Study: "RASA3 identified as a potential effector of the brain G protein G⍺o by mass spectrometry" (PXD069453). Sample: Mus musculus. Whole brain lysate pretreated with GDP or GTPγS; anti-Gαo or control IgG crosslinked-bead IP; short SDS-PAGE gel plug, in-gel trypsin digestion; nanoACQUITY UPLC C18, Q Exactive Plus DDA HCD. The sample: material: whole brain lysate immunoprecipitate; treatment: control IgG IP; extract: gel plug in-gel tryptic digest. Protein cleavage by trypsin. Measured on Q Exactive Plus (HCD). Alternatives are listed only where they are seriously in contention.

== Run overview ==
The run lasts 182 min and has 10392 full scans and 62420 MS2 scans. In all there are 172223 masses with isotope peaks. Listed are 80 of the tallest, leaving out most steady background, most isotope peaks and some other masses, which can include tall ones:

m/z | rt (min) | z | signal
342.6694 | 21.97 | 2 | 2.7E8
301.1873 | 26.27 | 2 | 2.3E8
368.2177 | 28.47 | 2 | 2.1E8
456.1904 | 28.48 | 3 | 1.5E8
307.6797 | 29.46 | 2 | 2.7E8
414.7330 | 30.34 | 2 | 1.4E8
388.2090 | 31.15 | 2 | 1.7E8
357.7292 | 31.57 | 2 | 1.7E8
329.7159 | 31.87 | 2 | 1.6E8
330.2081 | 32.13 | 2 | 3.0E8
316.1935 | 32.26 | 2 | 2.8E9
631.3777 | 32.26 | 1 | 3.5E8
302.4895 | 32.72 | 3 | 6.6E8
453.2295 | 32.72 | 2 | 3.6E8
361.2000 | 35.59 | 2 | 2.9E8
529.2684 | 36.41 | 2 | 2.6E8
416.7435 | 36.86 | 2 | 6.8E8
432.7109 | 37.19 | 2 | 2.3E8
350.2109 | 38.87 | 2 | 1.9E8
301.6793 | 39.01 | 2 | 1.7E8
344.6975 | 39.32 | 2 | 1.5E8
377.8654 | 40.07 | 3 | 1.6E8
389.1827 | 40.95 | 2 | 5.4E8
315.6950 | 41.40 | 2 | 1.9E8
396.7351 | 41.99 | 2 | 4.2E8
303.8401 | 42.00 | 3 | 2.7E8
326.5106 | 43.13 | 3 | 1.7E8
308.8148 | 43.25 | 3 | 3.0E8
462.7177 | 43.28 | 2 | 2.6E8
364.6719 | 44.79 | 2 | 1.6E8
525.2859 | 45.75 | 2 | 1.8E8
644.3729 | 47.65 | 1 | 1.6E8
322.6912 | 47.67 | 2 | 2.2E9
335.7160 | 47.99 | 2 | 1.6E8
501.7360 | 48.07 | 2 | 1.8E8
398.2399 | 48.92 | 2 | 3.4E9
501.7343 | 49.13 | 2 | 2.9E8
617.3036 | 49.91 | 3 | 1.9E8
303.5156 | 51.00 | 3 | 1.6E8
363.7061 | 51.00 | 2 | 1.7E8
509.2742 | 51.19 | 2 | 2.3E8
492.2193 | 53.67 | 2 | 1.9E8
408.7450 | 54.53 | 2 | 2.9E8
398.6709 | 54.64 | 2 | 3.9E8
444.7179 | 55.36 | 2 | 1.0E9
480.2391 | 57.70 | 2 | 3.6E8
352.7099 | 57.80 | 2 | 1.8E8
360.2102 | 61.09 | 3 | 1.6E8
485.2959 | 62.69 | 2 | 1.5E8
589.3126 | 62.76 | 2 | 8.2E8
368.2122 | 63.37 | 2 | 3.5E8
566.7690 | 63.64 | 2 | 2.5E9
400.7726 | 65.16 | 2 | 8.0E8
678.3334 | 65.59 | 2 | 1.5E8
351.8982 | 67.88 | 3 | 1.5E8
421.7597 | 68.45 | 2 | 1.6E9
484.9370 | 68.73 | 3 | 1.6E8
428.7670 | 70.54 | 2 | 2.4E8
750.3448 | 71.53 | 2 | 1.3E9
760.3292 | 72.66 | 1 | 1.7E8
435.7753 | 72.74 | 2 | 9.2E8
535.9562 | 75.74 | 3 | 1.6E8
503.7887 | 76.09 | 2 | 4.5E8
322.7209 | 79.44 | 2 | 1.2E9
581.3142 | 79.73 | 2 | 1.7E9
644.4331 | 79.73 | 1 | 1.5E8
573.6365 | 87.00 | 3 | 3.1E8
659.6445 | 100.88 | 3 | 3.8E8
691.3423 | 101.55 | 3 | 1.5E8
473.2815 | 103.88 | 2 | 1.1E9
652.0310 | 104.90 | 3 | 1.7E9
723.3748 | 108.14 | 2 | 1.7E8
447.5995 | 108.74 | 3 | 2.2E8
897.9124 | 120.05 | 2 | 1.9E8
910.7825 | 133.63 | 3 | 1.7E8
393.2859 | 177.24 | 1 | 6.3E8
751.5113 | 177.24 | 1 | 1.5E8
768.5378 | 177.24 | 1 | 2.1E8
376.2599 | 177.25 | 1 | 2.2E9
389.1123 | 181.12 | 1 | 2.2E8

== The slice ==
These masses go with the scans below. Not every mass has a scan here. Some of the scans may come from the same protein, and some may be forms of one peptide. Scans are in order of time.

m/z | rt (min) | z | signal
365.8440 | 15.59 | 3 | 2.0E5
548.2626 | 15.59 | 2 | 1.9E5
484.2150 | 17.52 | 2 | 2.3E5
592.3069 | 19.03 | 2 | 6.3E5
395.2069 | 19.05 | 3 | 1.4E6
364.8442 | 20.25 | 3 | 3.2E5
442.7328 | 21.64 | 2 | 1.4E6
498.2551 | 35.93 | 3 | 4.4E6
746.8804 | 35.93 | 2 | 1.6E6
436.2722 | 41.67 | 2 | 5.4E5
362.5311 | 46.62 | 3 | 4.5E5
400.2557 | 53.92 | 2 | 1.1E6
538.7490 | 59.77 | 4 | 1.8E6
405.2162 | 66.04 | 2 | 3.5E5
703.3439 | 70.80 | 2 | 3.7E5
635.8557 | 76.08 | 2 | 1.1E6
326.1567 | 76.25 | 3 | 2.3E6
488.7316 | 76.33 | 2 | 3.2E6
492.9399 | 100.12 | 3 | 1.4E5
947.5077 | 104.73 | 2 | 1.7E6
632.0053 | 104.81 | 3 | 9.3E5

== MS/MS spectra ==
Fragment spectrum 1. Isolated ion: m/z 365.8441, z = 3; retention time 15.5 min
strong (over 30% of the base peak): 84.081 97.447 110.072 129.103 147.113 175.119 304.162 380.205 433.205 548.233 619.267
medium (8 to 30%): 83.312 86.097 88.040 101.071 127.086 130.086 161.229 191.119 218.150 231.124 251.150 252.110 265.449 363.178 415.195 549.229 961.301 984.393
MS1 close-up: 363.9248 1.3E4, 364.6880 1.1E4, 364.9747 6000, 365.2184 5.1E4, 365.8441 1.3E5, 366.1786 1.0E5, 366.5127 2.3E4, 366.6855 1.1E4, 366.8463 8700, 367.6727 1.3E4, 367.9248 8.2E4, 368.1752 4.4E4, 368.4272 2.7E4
Top candidate: KHGGPADEER, 0.99
From: Superoxide dismutase [Cu-Zn] (Sod1, P08228)
Labelled peaks: 548.233 = y4, 304.162 = y2, 380.205 = b4, 433.205 = y3, 84.081 = imm. K-NH3, 619.267 = y5, 175.119 = y1, 110.072 = imm. H, 363.178 = b4-NH3, 415.195 = y3-H2O, 252.110 = internal-HGG, 88.040 = imm. D

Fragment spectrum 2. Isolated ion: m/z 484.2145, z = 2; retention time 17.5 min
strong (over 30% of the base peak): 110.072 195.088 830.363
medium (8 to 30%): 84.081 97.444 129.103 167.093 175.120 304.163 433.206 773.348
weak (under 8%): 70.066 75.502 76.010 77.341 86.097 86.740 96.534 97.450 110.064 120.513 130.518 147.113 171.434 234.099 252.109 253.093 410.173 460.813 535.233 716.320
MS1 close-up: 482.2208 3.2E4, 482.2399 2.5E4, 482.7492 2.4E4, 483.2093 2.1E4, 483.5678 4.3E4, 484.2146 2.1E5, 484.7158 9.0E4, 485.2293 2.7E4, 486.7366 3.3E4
Compared with scan 1, this peptide measures about 128.10 Da lighter. The peaks in common include that scan's y1, y2 and y3. Shifted by that mass: scan 1's b4 to 252.109 (b3 here).
Top candidate: HGGPADEER, 0.99
From: Superoxide dismutase [Cu-Zn] (Sod1, P08228)
Labelled peaks: 110.072 = imm. H, 830.363 = y8, 195.088 = b2, 175.120 = y1, 773.348 = y7, 304.163 = y2, 433.206 = y3, 167.093 = a2, 716.320 = y6, 70.066 = imm. P, 252.109 = b3, 234.099 = b3-H2O, 535.233 = b6

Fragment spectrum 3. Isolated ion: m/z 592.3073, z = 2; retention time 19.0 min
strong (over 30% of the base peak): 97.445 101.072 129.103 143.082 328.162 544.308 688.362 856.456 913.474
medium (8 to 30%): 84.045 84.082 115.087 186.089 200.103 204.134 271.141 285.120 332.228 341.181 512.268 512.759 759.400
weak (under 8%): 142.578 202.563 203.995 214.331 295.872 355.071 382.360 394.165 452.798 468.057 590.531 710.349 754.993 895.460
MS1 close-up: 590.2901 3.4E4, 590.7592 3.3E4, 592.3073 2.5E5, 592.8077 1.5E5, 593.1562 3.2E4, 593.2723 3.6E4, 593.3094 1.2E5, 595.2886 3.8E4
Top candidate: AAQGPAGSPDKGK, 0.99
From: SRC kinase signaling inhibitor 1 (Srcin1, Q9QWI6)
Labelled peaks: 101.072 = imm. Q, 913.474 = y10, 856.456 = y9, 143.082 = b2, 688.362 = y7, 544.308 = y5, 129.103 = y1-H2O, 328.162 = b4, 512.759 = y11-NH3²⁺, 332.228 = y3, 84.082 = imm. K-NH3, 84.045 = imm. Q-NH3, 115.087 = a2, 512.268 = y11-H2O²⁺, 200.103 = internal-AQ, 204.134 = y2, 271.141 = b3, 759.400 = y8, 186.089 = internal-QG, 341.181 = internal-PDK, 895.460 = y10-H2O

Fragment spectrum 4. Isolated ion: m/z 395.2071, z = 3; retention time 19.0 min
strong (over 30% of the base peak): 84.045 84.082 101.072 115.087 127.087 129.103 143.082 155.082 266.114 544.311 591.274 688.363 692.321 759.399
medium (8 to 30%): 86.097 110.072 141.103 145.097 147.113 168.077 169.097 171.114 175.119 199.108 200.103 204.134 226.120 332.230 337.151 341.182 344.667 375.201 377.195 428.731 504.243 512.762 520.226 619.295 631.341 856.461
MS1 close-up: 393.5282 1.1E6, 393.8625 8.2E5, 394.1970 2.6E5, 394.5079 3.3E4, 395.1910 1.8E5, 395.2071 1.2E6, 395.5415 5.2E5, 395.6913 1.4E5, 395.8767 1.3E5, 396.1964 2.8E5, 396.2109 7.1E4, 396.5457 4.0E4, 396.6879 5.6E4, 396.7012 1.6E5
Same neutral mass as scan 3, at another charge and at about the same time. The peaks in common include that scan's b2, y2, y3, y5, y7, y8 and y9.
Top candidate: AAQGPAGSPDKGK, 0.99
From: SRC kinase signaling inhibitor 1 (Srcin1, Q9QWI6)
Labelled peaks: 115.087 = a2, 101.072 = imm. Q, 544.311 = y5, 143.082 = b2, 129.103 = y1-H2O, 688.363 = y7, 84.082 = imm. K-NH3, 84.045 = imm. Q-NH3, 759.399 = y8, 332.230 = y3, 341.182 = internal-PDK, 204.134 = y2, 226.120 = internal-GPA, 631.341 = y6, 147.113 = y1, 428.731 = y9²⁺, 856.461 = y9, 512.762 = y11-NH3²⁺

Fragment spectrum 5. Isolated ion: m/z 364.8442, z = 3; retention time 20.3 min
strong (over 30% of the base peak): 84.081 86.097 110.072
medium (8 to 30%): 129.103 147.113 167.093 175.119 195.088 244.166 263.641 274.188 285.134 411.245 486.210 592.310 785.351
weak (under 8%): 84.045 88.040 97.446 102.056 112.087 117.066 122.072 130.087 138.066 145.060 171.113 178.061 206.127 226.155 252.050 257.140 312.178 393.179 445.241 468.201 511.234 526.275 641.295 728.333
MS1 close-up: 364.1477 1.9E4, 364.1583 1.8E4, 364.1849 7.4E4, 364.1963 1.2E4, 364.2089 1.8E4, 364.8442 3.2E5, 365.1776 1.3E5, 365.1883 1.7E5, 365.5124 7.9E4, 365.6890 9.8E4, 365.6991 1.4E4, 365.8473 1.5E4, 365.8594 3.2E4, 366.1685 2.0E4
Top candidate: LGHGSDDHVR, 0.99
From: E3 ubiquitin-protein ligase HERC2 (Herc2, Q4U2R1)
Labelled peaks: 110.072 = imm. H, 86.097 = imm. L/I, 175.119 = y1, 195.088 = internal-GH, 274.188 = y2, 785.351 = y7, 411.245 = y3, 263.641 = y4²⁺, 167.093 = internal-GH-CO, 206.127 = y3²⁺, 526.275 = y4, 171.113 = b2, 641.295 = y5, 88.040 = imm. D, 117.066 = internal-GS-CO, 145.060 = internal-GS, 728.333 = y6, 393.179 = y7²⁺, 112.087 = imm. R-NH3

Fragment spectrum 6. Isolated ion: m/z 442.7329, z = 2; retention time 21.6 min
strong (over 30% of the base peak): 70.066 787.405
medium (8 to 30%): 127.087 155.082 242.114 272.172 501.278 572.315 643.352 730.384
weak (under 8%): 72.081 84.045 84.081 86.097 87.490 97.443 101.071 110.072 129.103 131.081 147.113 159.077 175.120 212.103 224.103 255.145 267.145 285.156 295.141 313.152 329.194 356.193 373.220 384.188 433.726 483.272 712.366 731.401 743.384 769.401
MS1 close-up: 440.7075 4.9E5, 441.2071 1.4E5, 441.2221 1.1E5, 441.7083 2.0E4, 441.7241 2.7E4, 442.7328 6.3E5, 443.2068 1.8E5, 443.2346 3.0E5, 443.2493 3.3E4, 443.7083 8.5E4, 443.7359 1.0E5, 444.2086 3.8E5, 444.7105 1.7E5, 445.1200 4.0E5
Top candidate: PGSAAQTPR, 0.99
From: Dihydropyrimidinase-related protein 1 (Crmp1, Q6P1J1)
Labelled peaks: 70.066 = imm. P, 787.405 = y8, 272.172 = y2, 155.082 = b2, 730.384 = y7, 572.315 = y5, 127.087 = a2, 242.114 = b3, 643.352 = y6, 501.278 = y4, 255.145 = y2-NH3, 175.120 = y1, 373.220 = y3, 101.071 = imm. Q, 295.141 = b4-H2O, 769.401 = y8-H2O, 433.726 = p-H2O²⁺, 313.152 = b4, 356.193 = y3-NH3, 224.103 = b3-H2O, 285.156 = a4, 84.045 = imm. Q-NH3, 159.077 = internal-SA, 384.188 = b5, 131.081 = internal-SA-CO, 483.272 = y4-H2O

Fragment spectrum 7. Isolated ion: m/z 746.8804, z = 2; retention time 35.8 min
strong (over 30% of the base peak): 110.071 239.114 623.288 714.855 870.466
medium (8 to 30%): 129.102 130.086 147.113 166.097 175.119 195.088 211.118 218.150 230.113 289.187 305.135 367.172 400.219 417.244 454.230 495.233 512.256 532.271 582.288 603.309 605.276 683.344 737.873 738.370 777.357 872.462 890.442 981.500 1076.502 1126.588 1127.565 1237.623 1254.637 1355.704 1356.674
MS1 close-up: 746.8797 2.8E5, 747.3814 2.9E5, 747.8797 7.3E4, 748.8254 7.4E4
Top candidate: HTQGAQPGLADQAAK, 0.99
From: SRC kinase signaling inhibitor 1 (Srcin1, Q9QWI6)
Labelled peaks: 870.466 = y9, 110.071 = imm. H, 239.114 = b2, 623.288 = b6, 605.276 = b6-H2O, 1126.588 = y12, 218.150 = y2, 147.113 = y1, 738.370 = p-NH3²⁺, 1237.623 = y13-NH3, 737.873 = p-H2O²⁺, 417.244 = y4, 129.102 = y1-H2O, 289.187 = y3, 981.500 = y10-NH3, 1254.637 = y13, 495.233 = b5, 454.230 = internal-PGLAD, 890.442 = b9, 603.309 = y6, 130.086 = y1-NH3, 532.271 = y5, 1076.502 = b11, 400.219 = y4-NH3, 777.357 = b8, 582.288 = internal-PGLADQ, 367.172 = b3, 230.113 = internal-TQ, 211.118 = a2

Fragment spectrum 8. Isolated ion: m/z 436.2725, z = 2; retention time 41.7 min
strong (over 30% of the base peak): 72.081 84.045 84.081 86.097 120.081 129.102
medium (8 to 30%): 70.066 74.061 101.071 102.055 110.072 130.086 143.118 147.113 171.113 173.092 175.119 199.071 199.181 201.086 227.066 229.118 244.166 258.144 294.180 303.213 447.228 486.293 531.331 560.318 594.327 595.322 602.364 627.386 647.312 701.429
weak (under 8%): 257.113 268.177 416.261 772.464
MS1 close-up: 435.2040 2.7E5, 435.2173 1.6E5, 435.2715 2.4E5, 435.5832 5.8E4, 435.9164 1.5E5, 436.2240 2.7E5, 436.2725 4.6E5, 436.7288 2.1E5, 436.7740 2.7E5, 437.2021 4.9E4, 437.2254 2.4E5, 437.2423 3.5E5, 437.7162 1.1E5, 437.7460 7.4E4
Top candidate: VAVALDKR, 0.99
From: E3 ubiquitin-protein ligase HERC2 (Herc2, Q4U2R1)
Labelled peaks: 72.081 = imm. V, 86.097 = imm. L/I, 84.081 = imm. K-NH3, 171.113 = b2, 175.119 = y1, 143.118 = a2, 303.213 = y2, 602.364 = y5, 701.429 = y6, 229.118 = internal-LD, 531.331 = y4, 772.464 = y7

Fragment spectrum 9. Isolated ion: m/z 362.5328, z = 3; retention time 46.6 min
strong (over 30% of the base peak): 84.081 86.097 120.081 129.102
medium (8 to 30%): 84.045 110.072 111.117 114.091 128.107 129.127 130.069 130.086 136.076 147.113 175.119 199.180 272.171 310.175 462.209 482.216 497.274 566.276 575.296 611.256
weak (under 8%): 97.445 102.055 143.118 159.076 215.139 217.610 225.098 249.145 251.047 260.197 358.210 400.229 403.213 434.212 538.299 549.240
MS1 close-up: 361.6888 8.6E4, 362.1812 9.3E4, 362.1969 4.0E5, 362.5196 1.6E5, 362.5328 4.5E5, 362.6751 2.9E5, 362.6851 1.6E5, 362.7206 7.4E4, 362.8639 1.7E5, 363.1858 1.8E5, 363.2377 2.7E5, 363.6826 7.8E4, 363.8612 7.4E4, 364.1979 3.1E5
Top candidate: none found

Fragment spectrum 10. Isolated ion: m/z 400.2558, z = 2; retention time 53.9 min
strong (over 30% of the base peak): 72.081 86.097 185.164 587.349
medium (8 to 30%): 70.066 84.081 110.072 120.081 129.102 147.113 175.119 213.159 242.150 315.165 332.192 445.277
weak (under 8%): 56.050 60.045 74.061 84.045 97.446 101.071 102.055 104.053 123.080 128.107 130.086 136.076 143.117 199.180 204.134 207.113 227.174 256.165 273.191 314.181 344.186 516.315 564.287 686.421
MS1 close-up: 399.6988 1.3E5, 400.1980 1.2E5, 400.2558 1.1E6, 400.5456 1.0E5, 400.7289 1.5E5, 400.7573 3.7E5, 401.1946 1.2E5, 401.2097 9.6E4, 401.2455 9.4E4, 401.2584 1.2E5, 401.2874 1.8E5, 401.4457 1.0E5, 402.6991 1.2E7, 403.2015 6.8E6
Top candidate: LVAALQGK, 0.99
From: E3 ubiquitin-protein ligase HERC2 (Herc2, Q4U2R1)
Labelled peaks: 86.097 = imm. L/I, 185.164 = a2, 72.081 = imm. V, 587.349 = y6, 213.159 = b2, 84.081 = imm. K-NH3, 129.102 = y1-H2O, 332.192 = y3, 147.113 = y1, 242.150 = internal-LQ, 445.277 = y4, 315.165 = y3-NH3, 204.134 = y2, 516.315 = y5, 130.086 = y1-NH3, 84.045 = imm. Q-NH3, 101.071 = imm. Q, 314.181 = y3-H2O, 686.421 = y7, 256.165 = internal-AAL

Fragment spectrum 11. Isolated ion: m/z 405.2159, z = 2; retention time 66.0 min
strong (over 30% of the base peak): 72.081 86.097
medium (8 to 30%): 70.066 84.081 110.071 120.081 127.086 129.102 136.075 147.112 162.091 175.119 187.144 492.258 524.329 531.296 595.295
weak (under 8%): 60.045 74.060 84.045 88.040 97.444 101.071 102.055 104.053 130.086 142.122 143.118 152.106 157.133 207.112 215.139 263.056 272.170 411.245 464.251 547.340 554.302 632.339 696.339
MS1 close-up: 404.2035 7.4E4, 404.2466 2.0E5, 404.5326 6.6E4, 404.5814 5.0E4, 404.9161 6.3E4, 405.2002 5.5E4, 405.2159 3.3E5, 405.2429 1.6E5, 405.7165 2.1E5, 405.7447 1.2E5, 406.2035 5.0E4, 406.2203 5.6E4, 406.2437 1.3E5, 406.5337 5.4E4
Top candidate: LTMGM(ox)LK, 0.95
From: SRC kinase signaling inhibitor 1 (Srcin1, Q9QWI6)
Labelled peaks: 86.097 = imm. L/I, 84.081 = imm. K-NH3, 187.144 = a2, 129.102 = y1-H2O, 531.296 = y5-CH4SO, 147.112 = y1, 595.295 = y5, 632.339 = y6-CH4SO, 215.139 = b2, 104.053 = imm. M, 74.060 = imm. T, 696.339 = y6, 130.086 = y1-NH3, 464.251 = y4

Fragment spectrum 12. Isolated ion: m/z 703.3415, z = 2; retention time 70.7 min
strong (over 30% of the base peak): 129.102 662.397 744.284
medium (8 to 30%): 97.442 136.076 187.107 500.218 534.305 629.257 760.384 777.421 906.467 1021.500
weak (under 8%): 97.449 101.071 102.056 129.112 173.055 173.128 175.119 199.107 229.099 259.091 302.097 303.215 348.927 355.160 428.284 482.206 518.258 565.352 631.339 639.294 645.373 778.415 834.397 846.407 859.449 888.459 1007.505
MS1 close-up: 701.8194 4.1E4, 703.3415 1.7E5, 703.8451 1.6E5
Top candidate: C(pyrocam)LKDEDPYVRK, 0.70; or other, 0.30
From: AP-2 complex subunit beta (Ap2b1, Q9DBG3) (or a close relative), if the peptide is right
Labelled peaks: 662.397 = y5, 129.102 = y1-H2O, 744.284 = b6, 500.218 = b4, 1021.500 = y8, 136.076 = imm. Y, 777.421 = y6, 906.467 = y7, 760.384 = y6-NH3, 629.257 = b5, 303.215 = y2, 229.099 = a2, 102.056 = imm. E, 645.373 = y5-NH3, 482.206 = b4-H2O, 565.352 = y4, 888.459 = y7-H2O, 129.112 = imm. R

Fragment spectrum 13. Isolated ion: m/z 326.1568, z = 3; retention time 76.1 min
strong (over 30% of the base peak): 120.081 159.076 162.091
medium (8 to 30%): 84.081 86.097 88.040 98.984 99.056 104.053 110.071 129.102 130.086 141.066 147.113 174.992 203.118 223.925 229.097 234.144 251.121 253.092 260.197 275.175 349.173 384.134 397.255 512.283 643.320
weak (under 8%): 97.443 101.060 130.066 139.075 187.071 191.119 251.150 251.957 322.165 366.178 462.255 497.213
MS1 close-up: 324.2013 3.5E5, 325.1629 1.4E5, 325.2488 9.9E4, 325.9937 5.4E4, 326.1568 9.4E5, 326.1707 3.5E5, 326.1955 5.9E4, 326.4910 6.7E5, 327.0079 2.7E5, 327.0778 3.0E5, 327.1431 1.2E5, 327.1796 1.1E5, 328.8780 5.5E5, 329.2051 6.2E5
Top candidate: DAFMDHLK, 0.99
From: SRC kinase signaling inhibitor 1 (Srcin1, Q9QWI6)
Labelled peaks: 120.081 = imm. F, 159.076 = a2, 84.081 = imm. K-NH3, 512.283 = y4, 88.040 = a1, 643.320 = y5, 129.102 = y1-H2O, 253.092 = internal-DH, 86.097 = imm. L/I, 147.113 = y1, 104.053 = imm. M, 110.071 = imm. H, 384.134 = internal-MDH, 130.086 = y1-NH3, 397.255 = y3, 260.197 = y2, 366.178 = internal-DHL, 187.071 = b2, 251.150 = internal-HL, 322.165 = y5²⁺

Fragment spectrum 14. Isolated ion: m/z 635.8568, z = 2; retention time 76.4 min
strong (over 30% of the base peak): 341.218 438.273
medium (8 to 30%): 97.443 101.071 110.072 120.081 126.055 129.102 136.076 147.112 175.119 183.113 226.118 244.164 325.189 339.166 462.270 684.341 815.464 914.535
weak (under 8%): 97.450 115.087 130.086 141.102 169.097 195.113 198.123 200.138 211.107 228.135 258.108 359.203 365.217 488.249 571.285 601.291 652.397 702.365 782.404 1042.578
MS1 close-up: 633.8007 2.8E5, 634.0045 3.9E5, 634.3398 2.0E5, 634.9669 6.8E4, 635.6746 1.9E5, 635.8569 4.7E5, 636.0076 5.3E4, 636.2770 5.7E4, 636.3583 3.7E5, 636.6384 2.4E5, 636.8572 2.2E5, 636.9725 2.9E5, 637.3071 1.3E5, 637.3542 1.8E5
Top candidate: none found

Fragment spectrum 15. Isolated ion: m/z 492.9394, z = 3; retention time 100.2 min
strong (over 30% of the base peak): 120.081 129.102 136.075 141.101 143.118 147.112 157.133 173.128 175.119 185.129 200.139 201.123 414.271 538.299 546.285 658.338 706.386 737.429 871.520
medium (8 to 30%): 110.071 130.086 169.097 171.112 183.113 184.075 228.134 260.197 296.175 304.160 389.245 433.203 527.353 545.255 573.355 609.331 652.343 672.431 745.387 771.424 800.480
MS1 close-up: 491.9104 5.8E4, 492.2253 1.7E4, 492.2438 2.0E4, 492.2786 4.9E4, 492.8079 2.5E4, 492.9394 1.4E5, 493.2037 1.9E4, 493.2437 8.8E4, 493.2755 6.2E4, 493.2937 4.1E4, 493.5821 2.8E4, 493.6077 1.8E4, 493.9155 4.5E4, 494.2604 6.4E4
Top candidate: KTGEEILPAYLSR, 0.99
From: Ral GTPase-activating protein subunit beta (Ralgapb, E9Q0J2)
Labelled peaks: 706.386 = y6, 175.119 = y1, 658.338 = b6, 136.075 = imm. Y, 538.299 = y4, 609.331 = y5, 545.255 = b5, 771.424 = b7

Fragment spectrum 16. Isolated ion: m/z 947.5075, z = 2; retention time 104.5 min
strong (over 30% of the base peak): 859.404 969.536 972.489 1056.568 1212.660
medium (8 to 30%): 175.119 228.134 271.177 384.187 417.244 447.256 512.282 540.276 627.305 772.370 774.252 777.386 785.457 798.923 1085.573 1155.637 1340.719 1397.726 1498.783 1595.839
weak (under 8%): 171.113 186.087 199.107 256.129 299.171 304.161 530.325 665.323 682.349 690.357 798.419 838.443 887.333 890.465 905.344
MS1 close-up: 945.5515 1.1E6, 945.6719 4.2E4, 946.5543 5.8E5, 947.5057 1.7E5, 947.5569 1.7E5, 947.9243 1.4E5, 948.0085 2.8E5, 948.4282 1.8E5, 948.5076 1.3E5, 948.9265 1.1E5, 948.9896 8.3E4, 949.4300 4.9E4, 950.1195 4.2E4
Top candidate: LGGAPTGQGVSPSPSAILER, 0.99
From: SRC kinase signaling inhibitor 1 (Srcin1, Q9QWI6)
Labelled peaks: 1056.568 = y10, 969.536 = y9, 1212.660 = y12, 384.187 = internal-PTGQ, 175.119 = y1, 228.134 = b3, 785.457 = y7, 1595.839 = y16, 1397.726 = y14, 540.276 = internal-PTGQGV, 1155.637 = y11, 417.244 = y3, 271.177 = a4, 1340.719 = y13, 1498.783 = y15, 682.349 = b8, 171.113 = b2, 838.443 = b10, 690.357 = y14-H2O²⁺, 304.161 = y2, 798.419 = y16²⁺, 256.129 = internal-PTG, 530.325 = y4, 199.107 = internal-PT, 665.323 = b8-NH3, 299.171 = b4, 186.087 = internal-GQ

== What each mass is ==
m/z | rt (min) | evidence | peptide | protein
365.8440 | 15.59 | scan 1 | KHGGPADEER | Sod1
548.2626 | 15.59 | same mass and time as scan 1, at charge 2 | KHGGPADEER | Sod1
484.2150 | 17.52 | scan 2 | HGGPADEER | Sod1
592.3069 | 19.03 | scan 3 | AAQGPAGSPDKGK | Srcin1
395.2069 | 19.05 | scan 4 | AAQGPAGSPDKGK | Srcin1
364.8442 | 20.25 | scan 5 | LGHGSDDHVR | Herc2
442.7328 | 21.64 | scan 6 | PGSAAQTPR | Crmp1
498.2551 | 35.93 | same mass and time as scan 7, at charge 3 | HTQGAQPGLADQAAK | Srcin1
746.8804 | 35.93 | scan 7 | HTQGAQPGLADQAAK | Srcin1
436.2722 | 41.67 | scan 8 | VAVALDKR | Herc2
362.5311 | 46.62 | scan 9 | unknown | -
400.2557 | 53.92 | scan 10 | LVAALQGK | Herc2
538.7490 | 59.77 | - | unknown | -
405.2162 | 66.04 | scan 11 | LTMGM(ox)LK | Srcin1
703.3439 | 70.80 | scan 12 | C(pyrocam)LKDEDPYVRK (uncertain) | Ap2b1 (or a close relative), if the peptide is right
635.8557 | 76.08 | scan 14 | unknown | -
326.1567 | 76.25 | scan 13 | DAFMDHLK | Srcin1
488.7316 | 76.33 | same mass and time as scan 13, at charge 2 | DAFMDHLK | Srcin1
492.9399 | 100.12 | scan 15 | KTGEEILPAYLSR | Ralgapb
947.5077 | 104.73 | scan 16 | LGGAPTGQGVSPSPSAILER | Srcin1
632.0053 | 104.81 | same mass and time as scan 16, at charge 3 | LGGAPTGQGVSPSPSAILER | Srcin1

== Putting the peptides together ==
- Scans 1 and 2: 2 peptides of Superoxide dismutase [Cu-Zn] (Sod1, P08228). These scans cover residues 71-80 of its 154 residues.
- Scans 3, 4, 7, 11, 13 and 16: 5 peptides of SRC kinase signaling inhibitor 1 (Srcin1, Q9QWI6). These scans cover residues 115-122, 189-203, 286-292, 420-439 and 1178-1190 of its 1250 residues.
- Scans 5, 8 and 10: 3 peptides of E3 ubiquitin-protein ligase HERC2 (Herc2, Q4U2R1). These scans cover residues 3885-3892, 4231-4240 and 4296-4303 of its 4836 residues.